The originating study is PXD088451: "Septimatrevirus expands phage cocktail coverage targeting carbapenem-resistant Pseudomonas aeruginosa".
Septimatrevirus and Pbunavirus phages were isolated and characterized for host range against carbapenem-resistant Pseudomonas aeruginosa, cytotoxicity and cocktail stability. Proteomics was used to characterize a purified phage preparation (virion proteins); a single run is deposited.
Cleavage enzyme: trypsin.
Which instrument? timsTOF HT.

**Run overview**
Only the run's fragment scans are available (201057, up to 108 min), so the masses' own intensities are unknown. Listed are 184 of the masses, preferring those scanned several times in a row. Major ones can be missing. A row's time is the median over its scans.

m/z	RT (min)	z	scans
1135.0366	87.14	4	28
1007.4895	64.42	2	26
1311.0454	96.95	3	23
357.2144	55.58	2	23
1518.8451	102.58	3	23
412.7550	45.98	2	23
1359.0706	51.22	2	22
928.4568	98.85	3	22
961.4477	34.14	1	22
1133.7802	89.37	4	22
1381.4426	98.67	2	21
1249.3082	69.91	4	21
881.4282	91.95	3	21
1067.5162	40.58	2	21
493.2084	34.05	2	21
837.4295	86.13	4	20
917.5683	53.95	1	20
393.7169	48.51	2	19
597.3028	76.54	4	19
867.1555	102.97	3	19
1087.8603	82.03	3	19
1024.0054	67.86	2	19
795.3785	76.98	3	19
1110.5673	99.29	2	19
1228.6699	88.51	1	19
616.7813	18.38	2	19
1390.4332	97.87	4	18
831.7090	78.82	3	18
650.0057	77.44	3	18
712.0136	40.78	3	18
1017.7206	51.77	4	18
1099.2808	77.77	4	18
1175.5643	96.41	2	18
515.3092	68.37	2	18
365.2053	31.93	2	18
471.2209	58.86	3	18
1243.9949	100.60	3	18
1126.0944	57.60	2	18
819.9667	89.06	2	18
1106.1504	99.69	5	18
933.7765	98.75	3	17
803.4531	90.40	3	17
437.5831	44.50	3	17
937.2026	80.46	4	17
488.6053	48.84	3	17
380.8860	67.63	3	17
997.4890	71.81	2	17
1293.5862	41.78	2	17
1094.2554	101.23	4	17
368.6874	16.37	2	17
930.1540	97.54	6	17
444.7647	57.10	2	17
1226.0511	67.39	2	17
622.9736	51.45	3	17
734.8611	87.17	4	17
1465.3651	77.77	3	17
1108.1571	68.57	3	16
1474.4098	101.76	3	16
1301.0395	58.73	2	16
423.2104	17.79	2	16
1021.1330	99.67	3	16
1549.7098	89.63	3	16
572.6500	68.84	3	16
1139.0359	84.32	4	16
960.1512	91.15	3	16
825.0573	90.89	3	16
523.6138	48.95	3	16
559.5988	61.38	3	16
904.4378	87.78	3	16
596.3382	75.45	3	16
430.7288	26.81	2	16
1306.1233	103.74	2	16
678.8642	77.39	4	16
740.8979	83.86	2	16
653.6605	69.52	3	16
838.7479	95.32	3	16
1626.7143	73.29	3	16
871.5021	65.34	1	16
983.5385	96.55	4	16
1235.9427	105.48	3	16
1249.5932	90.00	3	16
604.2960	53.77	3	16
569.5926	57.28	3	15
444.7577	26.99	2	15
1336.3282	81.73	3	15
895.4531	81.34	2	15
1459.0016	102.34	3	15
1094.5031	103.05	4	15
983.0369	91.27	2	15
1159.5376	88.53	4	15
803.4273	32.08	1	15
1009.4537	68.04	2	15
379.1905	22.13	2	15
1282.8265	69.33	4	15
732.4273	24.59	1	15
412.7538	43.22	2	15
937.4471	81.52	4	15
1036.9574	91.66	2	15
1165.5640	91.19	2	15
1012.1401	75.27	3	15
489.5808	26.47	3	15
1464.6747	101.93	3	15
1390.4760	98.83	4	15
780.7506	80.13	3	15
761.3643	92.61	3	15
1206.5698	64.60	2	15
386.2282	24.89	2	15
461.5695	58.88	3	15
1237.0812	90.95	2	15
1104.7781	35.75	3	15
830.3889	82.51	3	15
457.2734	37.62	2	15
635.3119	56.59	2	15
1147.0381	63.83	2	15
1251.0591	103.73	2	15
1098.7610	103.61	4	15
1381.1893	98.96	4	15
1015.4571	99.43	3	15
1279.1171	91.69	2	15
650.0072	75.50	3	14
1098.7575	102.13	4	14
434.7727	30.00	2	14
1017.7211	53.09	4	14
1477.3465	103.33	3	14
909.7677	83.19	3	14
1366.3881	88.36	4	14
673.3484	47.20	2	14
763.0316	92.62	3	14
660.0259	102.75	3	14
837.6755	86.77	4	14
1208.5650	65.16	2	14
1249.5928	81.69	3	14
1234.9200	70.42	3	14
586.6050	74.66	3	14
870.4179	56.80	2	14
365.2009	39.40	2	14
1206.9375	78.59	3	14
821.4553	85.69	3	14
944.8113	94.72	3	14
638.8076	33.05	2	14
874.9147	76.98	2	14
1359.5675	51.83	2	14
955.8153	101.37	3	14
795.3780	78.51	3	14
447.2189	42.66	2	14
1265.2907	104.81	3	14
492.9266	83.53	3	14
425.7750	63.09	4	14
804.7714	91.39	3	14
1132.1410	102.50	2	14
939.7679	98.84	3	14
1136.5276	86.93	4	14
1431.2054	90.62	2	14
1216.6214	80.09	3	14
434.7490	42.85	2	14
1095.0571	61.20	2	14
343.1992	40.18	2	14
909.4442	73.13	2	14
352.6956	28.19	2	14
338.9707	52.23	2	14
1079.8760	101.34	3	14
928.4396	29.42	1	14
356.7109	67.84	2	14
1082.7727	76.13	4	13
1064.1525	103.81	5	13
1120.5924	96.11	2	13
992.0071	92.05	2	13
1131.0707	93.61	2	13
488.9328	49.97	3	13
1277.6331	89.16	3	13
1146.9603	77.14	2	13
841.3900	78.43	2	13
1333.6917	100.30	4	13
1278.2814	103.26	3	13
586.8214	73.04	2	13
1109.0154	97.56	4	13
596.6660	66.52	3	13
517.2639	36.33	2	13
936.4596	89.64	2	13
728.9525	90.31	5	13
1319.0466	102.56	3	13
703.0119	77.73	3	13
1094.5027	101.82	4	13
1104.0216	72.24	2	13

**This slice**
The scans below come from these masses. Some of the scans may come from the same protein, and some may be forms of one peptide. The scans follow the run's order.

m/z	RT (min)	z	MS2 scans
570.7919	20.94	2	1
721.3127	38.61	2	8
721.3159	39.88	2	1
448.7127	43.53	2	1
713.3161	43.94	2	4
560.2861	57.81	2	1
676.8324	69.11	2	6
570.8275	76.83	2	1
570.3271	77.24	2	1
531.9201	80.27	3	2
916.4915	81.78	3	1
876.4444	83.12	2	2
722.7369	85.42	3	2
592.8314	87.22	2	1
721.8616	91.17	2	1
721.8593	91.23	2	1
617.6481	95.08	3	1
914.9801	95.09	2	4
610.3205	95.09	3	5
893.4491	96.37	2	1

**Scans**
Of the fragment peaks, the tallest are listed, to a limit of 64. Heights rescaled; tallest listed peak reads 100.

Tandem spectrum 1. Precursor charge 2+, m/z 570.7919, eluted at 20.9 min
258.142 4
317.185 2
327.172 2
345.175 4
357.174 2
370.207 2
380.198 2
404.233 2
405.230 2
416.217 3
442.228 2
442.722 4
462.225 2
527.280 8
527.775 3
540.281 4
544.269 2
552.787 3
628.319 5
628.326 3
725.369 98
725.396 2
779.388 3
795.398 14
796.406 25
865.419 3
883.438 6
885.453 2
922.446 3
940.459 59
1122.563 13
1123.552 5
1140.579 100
Rank 1: SLGSAPSHQTR, probability 99%
Identified fragments: 258.142 -> b3 | 317.185 -> a4 | 327.172 -> b4-18 | 345.175 -> b4 | 404.233 -> y3 | 416.217 -> b5 | 442.228 -> y8^2+ | 462.225 -> y9-17^2+ | 527.280 -> y10^2+ | 628.319 -> y5 | 725.369 -> y6 | 779.388 -> y7-17 | 796.406 -> y7 | 865.419 -> b9 | 883.438 -> y8 | 922.446 -> y9-18 | 940.459 -> y9 | 1140.579 -> precursor

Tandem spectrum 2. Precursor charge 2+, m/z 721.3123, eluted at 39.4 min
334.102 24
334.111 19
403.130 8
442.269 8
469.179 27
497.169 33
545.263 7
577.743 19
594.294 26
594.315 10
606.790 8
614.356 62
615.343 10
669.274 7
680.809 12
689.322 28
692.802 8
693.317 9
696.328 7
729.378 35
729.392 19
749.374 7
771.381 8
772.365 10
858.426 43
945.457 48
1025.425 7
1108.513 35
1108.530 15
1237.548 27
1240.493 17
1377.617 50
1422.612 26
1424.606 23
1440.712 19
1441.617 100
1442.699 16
Rank 1: GM(ox)EYSEDPEQIK, probability 99%
Identified fragments: 334.111 -> b3 | 469.179 -> a4 | 497.169 -> b4 | 614.356 -> y5 | 692.802 -> y11^2+ | 729.378 -> y6 | 858.426 -> y7 | 945.457 -> y8 | 1108.513 -> y9 | 1237.548 -> y10 | 1441.617 -> precursor

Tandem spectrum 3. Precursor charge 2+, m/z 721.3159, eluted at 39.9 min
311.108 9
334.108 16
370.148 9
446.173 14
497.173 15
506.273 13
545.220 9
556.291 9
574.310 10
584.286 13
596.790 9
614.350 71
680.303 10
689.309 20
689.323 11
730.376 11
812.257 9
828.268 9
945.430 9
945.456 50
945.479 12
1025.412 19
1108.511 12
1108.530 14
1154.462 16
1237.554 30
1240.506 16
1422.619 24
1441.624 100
Same precursor as scan 2. The peaks in common include scan 2's b3, b4, y5, y8, y9 and y10.
Rank 1: GM(ox)EYSEDPEQIK, probability 90%
Identified fragments: 334.108 -> b3 | 497.173 -> b4 | 614.350 -> y5 | 689.309 -> precursor-64^2+ | 828.268 -> b7 | 945.456 -> y8 | 1108.511 -> y9 | 1237.554 -> y10

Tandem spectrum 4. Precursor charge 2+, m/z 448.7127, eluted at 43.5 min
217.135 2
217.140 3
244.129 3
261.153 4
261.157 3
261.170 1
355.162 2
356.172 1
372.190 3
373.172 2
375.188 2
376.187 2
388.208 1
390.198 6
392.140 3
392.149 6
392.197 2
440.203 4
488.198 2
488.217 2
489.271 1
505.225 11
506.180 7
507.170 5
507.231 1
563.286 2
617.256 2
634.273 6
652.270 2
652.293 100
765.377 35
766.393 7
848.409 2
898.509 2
Rank 1: MFEVEGGK, probability 98%
Identified fragments: 244.129 -> y3-17 | 261.157 -> y3 | 372.190 -> y4-18 | 373.172 -> y4-17 | 376.187 -> int FEV | 390.198 -> y4 | 440.203 -> precursor-17^2+ | 489.271 -> y5 | 507.231 -> b4 | 765.377 -> y7

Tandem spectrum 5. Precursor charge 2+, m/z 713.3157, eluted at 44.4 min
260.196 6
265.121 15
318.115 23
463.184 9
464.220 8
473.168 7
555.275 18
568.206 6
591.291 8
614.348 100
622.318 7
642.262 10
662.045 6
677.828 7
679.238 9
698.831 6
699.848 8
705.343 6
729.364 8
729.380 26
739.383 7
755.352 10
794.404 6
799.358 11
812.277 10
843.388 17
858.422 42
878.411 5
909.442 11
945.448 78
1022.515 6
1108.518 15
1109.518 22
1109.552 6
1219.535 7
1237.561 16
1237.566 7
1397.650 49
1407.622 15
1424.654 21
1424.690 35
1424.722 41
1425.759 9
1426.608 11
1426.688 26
Against scan 2, this peptide measures about 15.99 Da lighter. Shared peaks include that scan's y5, y6, y7, y8, y9 and y10. Shifted by that mass: scan 2's b3 to 318.115.
Rank 1: GMEYSEDPEQIK, probability 99%
Identified fragments: 260.196 -> y2 | 318.115 -> b3 | 464.220 -> y8-18^2+ | 568.206 -> b5 | 614.348 -> y5 | 679.238 -> b6-18 | 729.380 -> y6 | 812.277 -> b7 | 858.422 -> y7 | 945.448 -> y8 | 1108.518 -> y9 | 1219.535 -> y10-18 | 1237.561 -> y10

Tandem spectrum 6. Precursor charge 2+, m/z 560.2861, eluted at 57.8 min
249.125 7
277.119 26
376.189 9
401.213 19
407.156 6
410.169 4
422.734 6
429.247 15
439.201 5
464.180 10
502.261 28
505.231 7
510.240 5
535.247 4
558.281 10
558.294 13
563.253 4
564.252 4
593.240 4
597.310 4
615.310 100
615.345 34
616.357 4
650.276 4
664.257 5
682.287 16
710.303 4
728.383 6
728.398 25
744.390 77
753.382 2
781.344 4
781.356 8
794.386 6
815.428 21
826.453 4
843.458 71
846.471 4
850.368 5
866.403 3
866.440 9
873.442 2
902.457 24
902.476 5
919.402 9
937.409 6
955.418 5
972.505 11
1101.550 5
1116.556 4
Rank 1: FEVELTPER, probability 99%
Identified fragments: 249.125 -> a2 | 277.119 -> b2 | 376.189 -> b3 | 401.213 -> y3 | 502.261 -> y4 | 505.231 -> b4 | 615.345 -> y5 | 744.390 -> y6 | 843.458 -> y7 | 972.505 -> y8

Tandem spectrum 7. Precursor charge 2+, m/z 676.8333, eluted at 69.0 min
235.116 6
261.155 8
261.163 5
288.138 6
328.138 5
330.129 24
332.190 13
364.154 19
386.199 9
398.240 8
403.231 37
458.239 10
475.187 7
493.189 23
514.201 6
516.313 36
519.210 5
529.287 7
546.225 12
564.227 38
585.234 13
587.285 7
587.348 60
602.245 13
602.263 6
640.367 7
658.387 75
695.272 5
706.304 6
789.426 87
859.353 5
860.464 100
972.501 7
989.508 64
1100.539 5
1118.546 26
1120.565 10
Rank 1: SFEEAMAAIAANK, probability 99%
Identified fragments: 261.155 -> y2 | 330.129 -> int EEA | 332.190 -> y3 | 364.154 -> b3 | 386.199 -> y4-17 | 403.231 -> y4 | 475.187 -> b4-18 | 493.189 -> b4 | 516.313 -> y5 | 546.225 -> b5-18 | 564.227 -> b5 | 587.348 -> y6 | 658.387 -> y7 | 695.272 -> b6 | 789.426 -> y8 | 860.464 -> y9 | 989.508 -> y10 | 1100.539 -> y11-18 | 1118.546 -> y11

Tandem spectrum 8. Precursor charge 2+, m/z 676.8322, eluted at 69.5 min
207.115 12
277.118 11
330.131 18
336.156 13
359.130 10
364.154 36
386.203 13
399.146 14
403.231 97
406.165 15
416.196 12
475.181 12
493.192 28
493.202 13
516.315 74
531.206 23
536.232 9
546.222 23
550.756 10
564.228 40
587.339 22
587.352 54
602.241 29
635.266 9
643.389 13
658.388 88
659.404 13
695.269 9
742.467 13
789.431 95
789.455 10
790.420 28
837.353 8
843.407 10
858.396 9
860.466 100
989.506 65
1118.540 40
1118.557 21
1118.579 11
Same precursor as scan 7. Shared peaks include that scan's y4, y5, y6, y7, y8, y9, y10 and y11.
Rank 1: SFEEAMAAIAANK, probability 99%
Identified fragments: 207.115 -> a2 | 277.118 -> int FE | 330.131 -> int EEA | 336.156 -> a3 | 364.154 -> b3 | 386.203 -> y4-17 | 403.231 -> y4 | 475.181 -> b4-18 | 493.192 -> b4 | 516.315 -> y5 | 536.232 -> a5 | 546.222 -> b5-18 | 564.228 -> b5 | 587.352 -> y6 | 658.388 -> y7 | 695.269 -> b6 | 789.431 -> y8 | 837.353 -> b8 | 860.466 -> y9 | 989.506 -> y10 | 1118.557 -> y11

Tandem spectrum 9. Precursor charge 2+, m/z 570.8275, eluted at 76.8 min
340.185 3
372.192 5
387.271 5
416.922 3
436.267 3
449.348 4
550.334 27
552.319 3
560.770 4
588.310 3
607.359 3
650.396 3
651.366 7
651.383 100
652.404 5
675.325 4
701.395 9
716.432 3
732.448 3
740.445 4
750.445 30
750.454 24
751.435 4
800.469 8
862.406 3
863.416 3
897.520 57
Rank 1: EIFVTYVLR isolated at M+1, probability 99%
Identified fragments: 372.192 -> b3-18 | 387.271 -> y3 | 550.334 -> y4 | 651.383 -> y5 | 732.448 -> y6-18 | 750.454 -> y6 | 897.520 -> y7

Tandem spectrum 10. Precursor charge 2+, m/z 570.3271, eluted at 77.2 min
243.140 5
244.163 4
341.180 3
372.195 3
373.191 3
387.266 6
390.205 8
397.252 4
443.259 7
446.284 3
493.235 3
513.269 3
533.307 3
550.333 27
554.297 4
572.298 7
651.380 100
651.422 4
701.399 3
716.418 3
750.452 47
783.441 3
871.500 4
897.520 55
Rank 1: EIFVTYVLR, probability 99%
Identified fragments: 372.195 -> b3-18 | 387.266 -> y3 | 390.205 -> b3 | 533.307 -> y4-17 | 550.333 -> y4 | 572.298 -> b5-18 | 651.380 -> y5 | 750.452 -> y6 | 897.520 -> y7

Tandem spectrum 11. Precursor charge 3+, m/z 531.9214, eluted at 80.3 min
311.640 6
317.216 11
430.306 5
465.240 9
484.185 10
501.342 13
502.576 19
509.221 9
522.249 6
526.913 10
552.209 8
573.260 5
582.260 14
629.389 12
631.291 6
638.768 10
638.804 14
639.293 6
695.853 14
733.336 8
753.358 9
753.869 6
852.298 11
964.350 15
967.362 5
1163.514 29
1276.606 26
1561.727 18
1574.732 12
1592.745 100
Rank 1: not identified

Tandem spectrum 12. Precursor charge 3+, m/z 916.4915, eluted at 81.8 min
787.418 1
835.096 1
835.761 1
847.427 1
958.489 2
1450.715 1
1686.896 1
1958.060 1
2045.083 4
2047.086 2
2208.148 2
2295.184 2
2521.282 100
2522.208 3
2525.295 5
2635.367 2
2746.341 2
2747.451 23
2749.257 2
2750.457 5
Rank 1: LLPESYSGTLITSK(cam)EIEGLELNAGR, probability 35%; another sequence or form, probability 65%
Identified fragments: 787.418 -> y14^2+ | 847.427 -> b8 | 958.489 -> y9 | 1686.896 -> y15 | 1958.060 -> y18 | 2045.083 -> y19 | 2208.148 -> y20 | 2295.184 -> y21 | 2521.282 -> y23 | 2747.451 -> precursor

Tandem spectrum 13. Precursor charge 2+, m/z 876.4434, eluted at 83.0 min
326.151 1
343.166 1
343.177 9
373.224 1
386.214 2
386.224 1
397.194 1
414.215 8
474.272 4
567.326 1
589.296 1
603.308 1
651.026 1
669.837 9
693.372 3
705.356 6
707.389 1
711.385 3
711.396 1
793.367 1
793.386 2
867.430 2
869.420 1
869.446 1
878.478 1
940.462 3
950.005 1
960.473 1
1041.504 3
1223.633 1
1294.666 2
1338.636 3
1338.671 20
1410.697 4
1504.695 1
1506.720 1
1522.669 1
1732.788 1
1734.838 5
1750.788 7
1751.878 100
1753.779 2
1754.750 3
Rank 1: WGVAPTVTFGFDTPTR, probability 99%
Identified fragments: 343.177 -> b3 | 373.224 -> y3 | 414.215 -> b4 | 474.272 -> y4 | 589.296 -> y5 | 669.837 -> y12^2+ | 693.372 -> b7-18 | 705.356 -> y13^2+ | 711.385 -> b7 | 793.386 -> y7 | 940.462 -> y8 | 1041.504 -> y9 | 1338.671 -> y12 | 1751.878 -> precursor

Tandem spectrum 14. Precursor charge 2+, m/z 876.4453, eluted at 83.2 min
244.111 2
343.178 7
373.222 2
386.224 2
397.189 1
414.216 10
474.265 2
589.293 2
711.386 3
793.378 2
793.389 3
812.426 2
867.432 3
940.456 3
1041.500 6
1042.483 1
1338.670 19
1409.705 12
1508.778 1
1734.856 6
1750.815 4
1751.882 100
Same precursor as scan 13 and at about the same time. Shared peaks include that scan's b7, y3, y4, y5, y7, y8, y9 and y12.
Rank 1: WGVAPTVTFGFDTPTR, probability 99%
Identified fragments: 244.111 -> b2 | 343.178 -> b3 | 373.222 -> y3 | 414.216 -> b4 | 474.265 -> y4 | 589.293 -> y5 | 711.386 -> b7 | 793.389 -> y7 | 812.426 -> b8 | 867.432 -> precursor-18^2+ | 940.456 -> y8 | 1041.500 -> y9 | 1338.670 -> y12 | 1409.705 -> y13 | 1508.778 -> y14 | 1751.882 -> precursor

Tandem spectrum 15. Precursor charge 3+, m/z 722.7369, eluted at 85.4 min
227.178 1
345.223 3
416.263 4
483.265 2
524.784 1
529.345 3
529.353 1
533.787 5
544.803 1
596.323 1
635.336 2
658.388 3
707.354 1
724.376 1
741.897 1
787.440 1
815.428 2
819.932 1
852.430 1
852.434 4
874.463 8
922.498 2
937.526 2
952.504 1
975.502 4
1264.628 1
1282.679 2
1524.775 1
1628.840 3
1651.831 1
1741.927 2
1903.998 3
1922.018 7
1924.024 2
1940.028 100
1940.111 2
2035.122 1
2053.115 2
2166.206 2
Rank 1: LLPTLFHGAQLTSEEIAGLR, probability 99%
Identified fragments: 227.178 -> b2 | 345.223 -> y3 | 416.263 -> y4 | 529.345 -> y5 | 544.803 -> y10^2+ | 596.323 -> int PTLFH | 635.336 -> y12-18^2+ | 658.388 -> y6 | 787.440 -> y7 | 874.463 -> y8 | 975.502 -> y9 | 1628.840 -> y15 | 1741.927 -> y16 | 1922.018 -> y18-18 | 1940.028 -> y18 | 2035.122 -> y19-18 | 2053.115 -> y19 | 2166.206 -> precursor

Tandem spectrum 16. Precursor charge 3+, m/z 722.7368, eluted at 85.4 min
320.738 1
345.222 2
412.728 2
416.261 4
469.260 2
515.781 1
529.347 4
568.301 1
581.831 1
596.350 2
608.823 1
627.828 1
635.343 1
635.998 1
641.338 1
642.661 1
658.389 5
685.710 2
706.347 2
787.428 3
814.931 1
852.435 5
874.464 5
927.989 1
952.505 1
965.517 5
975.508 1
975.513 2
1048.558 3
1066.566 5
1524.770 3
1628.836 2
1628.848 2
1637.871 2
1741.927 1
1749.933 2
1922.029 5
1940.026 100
Same precursor as scan 15 and at about the same time. The peaks in common include that scan's y5, y6, y7, y8, y9, y15, y16 and y18.
Rank 1: LLPTLFHGAQLTSEEIAGLR, probability 99%
Identified fragments: 345.222 -> y3 | 416.261 -> y4 | 529.347 -> y5 | 596.350 -> b11^2+ | 608.823 -> y11^2+ | 635.343 -> y12-18^2+ | 658.389 -> y6 | 787.428 -> y7 | 814.931 -> y15^2+ | 874.464 -> y8 | 975.513 -> y9 | 1628.836 -> y15 | 1637.871 -> b15 | 1741.927 -> y16 | 1922.029 -> y18-18 | 1940.026 -> y18

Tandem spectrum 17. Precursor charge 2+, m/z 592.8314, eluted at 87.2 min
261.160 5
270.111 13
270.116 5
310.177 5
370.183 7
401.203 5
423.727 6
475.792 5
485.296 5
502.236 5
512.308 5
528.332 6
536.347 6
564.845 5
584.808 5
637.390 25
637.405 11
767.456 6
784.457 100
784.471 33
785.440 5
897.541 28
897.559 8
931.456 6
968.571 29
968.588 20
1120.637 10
Rank 1: DTALFTLLYK, probability 99%
Identified fragments: 261.160 -> int LF | 270.111 -> b3-18 | 310.177 -> y2 | 401.203 -> b4 | 475.792 -> y8-18^2+ | 536.347 -> y4 | 637.390 -> y5 | 784.457 -> y6 | 897.541 -> y7 | 968.588 -> y8

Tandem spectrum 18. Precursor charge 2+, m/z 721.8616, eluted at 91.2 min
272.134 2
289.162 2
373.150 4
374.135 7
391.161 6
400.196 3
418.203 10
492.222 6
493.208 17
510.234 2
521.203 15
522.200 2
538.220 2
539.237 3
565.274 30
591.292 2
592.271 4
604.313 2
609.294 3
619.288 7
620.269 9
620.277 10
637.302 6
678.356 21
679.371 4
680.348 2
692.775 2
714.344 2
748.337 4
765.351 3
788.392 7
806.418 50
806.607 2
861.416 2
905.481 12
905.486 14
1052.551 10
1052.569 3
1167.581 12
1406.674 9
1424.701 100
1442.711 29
Rank 1: QFDFVQLFENR, probability 99%
Identified fragments: 272.134 -> y2-17 | 289.162 -> y2 | 373.150 -> b3-18 | 374.135 -> b3-17 | 391.161 -> b3 | 400.196 -> y3-18 | 418.203 -> y3 | 521.203 -> b4-17 | 565.274 -> y4 | 619.288 -> b5-18 | 620.269 -> b5-17 | 637.302 -> b5 | 678.356 -> y5 | 748.337 -> b6-17 | 765.351 -> b6 | 788.392 -> y6-18 | 806.418 -> y6 | 861.416 -> b7-17 | 905.486 -> y7 | 1052.551 -> y8 | 1167.581 -> y9 | 1442.711 -> precursor

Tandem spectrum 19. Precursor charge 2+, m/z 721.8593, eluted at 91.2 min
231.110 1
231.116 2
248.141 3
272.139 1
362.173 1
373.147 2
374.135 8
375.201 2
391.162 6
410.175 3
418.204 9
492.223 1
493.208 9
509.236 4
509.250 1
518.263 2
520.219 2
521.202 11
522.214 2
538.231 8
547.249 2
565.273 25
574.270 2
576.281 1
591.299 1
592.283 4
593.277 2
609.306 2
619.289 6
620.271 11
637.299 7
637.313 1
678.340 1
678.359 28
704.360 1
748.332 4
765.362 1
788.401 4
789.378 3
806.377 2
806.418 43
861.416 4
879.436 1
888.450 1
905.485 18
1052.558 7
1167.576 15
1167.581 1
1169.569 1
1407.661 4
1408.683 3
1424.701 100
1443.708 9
Same precursor as scan 18 and at about the same time. Recurring here: that scan's b6, y3, y4, y5, y6, y7, y8 and y9.
Rank 1: QFDFVQLFENR, probability 99%
Identified fragments: 248.141 -> a2 | 272.139 -> y2-17 | 362.173 -> int DFV | 373.147 -> b3-18 | 374.135 -> b3-17 | 375.201 -> int FVQ | 391.162 -> b3 | 410.175 -> int FDF | 418.204 -> y3 | 518.263 -> y8-17^2+ | 520.219 -> b4-18 | 521.202 -> b4-17 | 538.231 -> b4 | 565.273 -> y4 | 609.306 -> a5 | 619.289 -> b5-18 | 620.271 -> b5-17 | 637.299 -> b5 | 678.359 -> y5 | 748.332 -> b6-17 | 765.362 -> b6 | 788.401 -> y6-18 | 806.418 -> y6 | 861.416 -> b7-17 | 905.485 -> y7 | 1052.558 -> y8 | 1167.581 -> y9

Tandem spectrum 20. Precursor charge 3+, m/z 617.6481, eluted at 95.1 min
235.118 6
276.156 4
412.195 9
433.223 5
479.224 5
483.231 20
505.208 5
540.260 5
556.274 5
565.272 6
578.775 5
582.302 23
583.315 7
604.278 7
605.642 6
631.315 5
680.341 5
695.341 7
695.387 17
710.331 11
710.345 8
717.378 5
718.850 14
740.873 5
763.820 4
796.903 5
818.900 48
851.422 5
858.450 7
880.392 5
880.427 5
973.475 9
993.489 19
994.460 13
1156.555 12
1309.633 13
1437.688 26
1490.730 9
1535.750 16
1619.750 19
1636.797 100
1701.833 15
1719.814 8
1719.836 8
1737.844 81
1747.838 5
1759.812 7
Rank 1: ITTVQEAIDYIVAHQQ and a sodium ion in place of a proton (+21.982 Da), position not fixed by the fragments, probability 90%
Identified fragments: 412.195 -> y3 | 483.231 -> y4 | 565.272 -> y5-17 | 582.302 -> y5 | 695.387 -> y6 | 710.331 -> y12-17^2+ | 718.850 -> y12^2+ | 818.900 -> y14^2+ | 858.450 -> y7 | 973.475 -> y8 | 993.489 -> b9 | 1156.555 -> b10 | 1535.750 -> y13 | 1636.797 -> y14 | 1719.836 -> y15-18 | 1737.844 -> y15

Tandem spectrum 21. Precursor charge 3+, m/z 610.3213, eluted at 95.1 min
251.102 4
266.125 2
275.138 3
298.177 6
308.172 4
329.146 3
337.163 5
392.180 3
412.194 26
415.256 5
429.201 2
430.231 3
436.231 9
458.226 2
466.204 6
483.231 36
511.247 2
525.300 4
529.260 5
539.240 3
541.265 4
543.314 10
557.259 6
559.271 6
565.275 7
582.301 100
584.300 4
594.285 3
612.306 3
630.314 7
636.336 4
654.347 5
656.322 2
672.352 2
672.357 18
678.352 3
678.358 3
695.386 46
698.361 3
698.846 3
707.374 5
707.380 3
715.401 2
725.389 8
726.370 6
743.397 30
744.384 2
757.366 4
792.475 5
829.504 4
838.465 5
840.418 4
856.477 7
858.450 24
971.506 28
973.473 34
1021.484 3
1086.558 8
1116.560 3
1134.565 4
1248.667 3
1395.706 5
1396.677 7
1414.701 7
Compared with scan 20, the neutral mass is about 21.98 Da lighter. Recurring here: that scan's y3, y4, y5, y6, y7 and y8. Shifted by that mass: that scan's b9 to 971.506, b10 to 1134.565.
Rank 1: ITTVQEAIDYIVAHQQ, probability 99%
Identified fragments: 266.125 -> int HQ | 275.138 -> y2 | 298.177 -> b3-18 | 308.172 -> int VAH | 329.146 -> int QEA | 337.163 -> int AHQ | 392.180 -> int IDY | 412.194 -> y3 | 415.256 -> b4 | 429.201 -> int EAID | 430.231 -> int TTVQ | 436.231 -> int VAHQ | 458.226 -> int TVQE | 466.204 -> y4-17 | 483.231 -> y4 | 525.300 -> b5-18 | 543.314 -> b5 | 565.275 -> y5-17 | 582.301 -> y5 | 654.347 -> b6-18 | 672.357 -> b6 | 678.358 -> y6-17 | 695.386 -> y6 | 698.846 -> y12-18^2+ | 715.401 -> a7 | 725.389 -> b7-18 | 726.370 -> b7-17 | 743.397 -> b7 | 838.465 -> b8-18 | 856.477 -> b8 | 858.450 -> y7 | 971.506 -> b9 | 973.473 -> y8 | 1086.558 -> y9 | 1116.560 -> b10-18 | 1134.565 -> b10 | 1396.677 -> y12-18 | 1414.701 -> y12

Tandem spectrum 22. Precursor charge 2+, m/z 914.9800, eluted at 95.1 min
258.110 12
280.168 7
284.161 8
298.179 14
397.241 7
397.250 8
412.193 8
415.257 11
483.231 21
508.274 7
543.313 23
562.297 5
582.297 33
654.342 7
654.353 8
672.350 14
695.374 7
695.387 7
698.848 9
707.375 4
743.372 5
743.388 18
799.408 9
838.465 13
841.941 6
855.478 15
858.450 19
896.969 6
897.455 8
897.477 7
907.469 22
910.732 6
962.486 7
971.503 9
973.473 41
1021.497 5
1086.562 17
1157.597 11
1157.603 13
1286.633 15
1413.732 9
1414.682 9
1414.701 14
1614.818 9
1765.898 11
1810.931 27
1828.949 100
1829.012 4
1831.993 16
Same neutral mass as scan 21, at another charge and at about the same time. The peaks in common include scan 21's y3, y4, y5, y6, y7, y8, y9 and y12.
Rank 1: ITTVQEAIDYIVAHQQ, probability 99%
Identified fragments: 258.110 -> y2-17 | 298.179 -> b3-18 | 397.241 -> b4-18 | 412.193 -> y3 | 415.257 -> b4 | 483.231 -> y4 | 543.313 -> b5 | 582.297 -> y5 | 654.342 -> b6-18 | 672.350 -> b6 | 695.387 -> y6 | 698.848 -> y12-18^2+ | 743.388 -> b7 | 799.408 -> y14-17^2+ | 838.465 -> b8-18 | 841.941 -> b15^2+ | 858.450 -> y7 | 971.503 -> b9 | 973.473 -> y8 | 1086.562 -> y9 | 1157.597 -> y10 | 1286.633 -> y11 | 1414.701 -> y12 | 1614.818 -> y14 | 1828.949 -> precursor

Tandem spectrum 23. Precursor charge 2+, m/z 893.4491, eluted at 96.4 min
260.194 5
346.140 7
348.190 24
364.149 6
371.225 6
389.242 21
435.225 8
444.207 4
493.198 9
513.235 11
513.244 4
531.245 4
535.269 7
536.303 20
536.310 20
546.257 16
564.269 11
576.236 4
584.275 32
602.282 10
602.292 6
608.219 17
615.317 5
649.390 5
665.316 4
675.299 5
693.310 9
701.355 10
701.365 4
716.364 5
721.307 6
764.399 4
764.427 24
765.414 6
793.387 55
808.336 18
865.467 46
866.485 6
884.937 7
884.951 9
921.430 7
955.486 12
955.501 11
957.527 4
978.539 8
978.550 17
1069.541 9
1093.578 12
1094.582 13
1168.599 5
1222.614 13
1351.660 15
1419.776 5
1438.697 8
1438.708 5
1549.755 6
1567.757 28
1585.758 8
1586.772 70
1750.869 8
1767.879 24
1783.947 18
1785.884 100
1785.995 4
Rank 1: TVFSEEDLTDLFELK, probability 99%
Identified fragments: 260.194 -> y2 | 346.140 -> int FSE-18 | 348.190 -> b3 | 364.149 -> int FSE | 371.225 -> y3-18 | 389.242 -> y3 | 435.225 -> b4 | 536.310 -> y4 | 546.257 -> b5-18 | 564.269 -> b5 | 649.390 -> y5 | 665.316 -> a6 | 675.299 -> b6-18 | 693.310 -> b6 | 764.427 -> y6 | 793.387 -> y13^2+ | 808.336 -> b7 | 865.467 -> y7 | 884.937 -> precursor-17^2+ | 921.430 -> b8 | 978.550 -> y8 | 1093.578 -> y9 | 1094.582 -> y9 iso1 | 1222.614 -> y10 | 1351.660 -> y11 | 1438.697 -> y12 | 1567.757 -> y13-18 | 1585.758 -> y13 | 1785.884 -> precursor

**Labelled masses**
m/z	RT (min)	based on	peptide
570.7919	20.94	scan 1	SLGSAPSHQTR
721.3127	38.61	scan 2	GM(ox)EYSEDPEQIK
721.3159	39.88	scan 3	GM(ox)EYSEDPEQIK
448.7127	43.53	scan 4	MFEVEGGK
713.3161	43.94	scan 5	GMEYSEDPEQIK
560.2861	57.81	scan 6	FEVELTPER
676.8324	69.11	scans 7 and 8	SFEEAMAAIAANK
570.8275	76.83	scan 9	EIFVTYVLR isolated at M+1
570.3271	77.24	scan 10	EIFVTYVLR
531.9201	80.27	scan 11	unassigned
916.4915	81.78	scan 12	LLPESYSGTLITSK(cam)EIEGLELNAGR (only a guess)
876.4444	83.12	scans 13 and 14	WGVAPTVTFGFDTPTR
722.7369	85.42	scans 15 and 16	LLPTLFHGAQLTSEEIAGLR
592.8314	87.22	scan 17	DTALFTLLYK
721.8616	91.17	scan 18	QFDFVQLFENR
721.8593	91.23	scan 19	QFDFVQLFENR
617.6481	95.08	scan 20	ITTVQEAIDYIVAHQQ, carrying a sodium ion in place of a proton (+21.982 Da) at an undetermined site
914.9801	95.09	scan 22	ITTVQEAIDYIVAHQQ
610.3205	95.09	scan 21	ITTVQEAIDYIVAHQQ
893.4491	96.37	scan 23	TVFSEEDLTDLFELK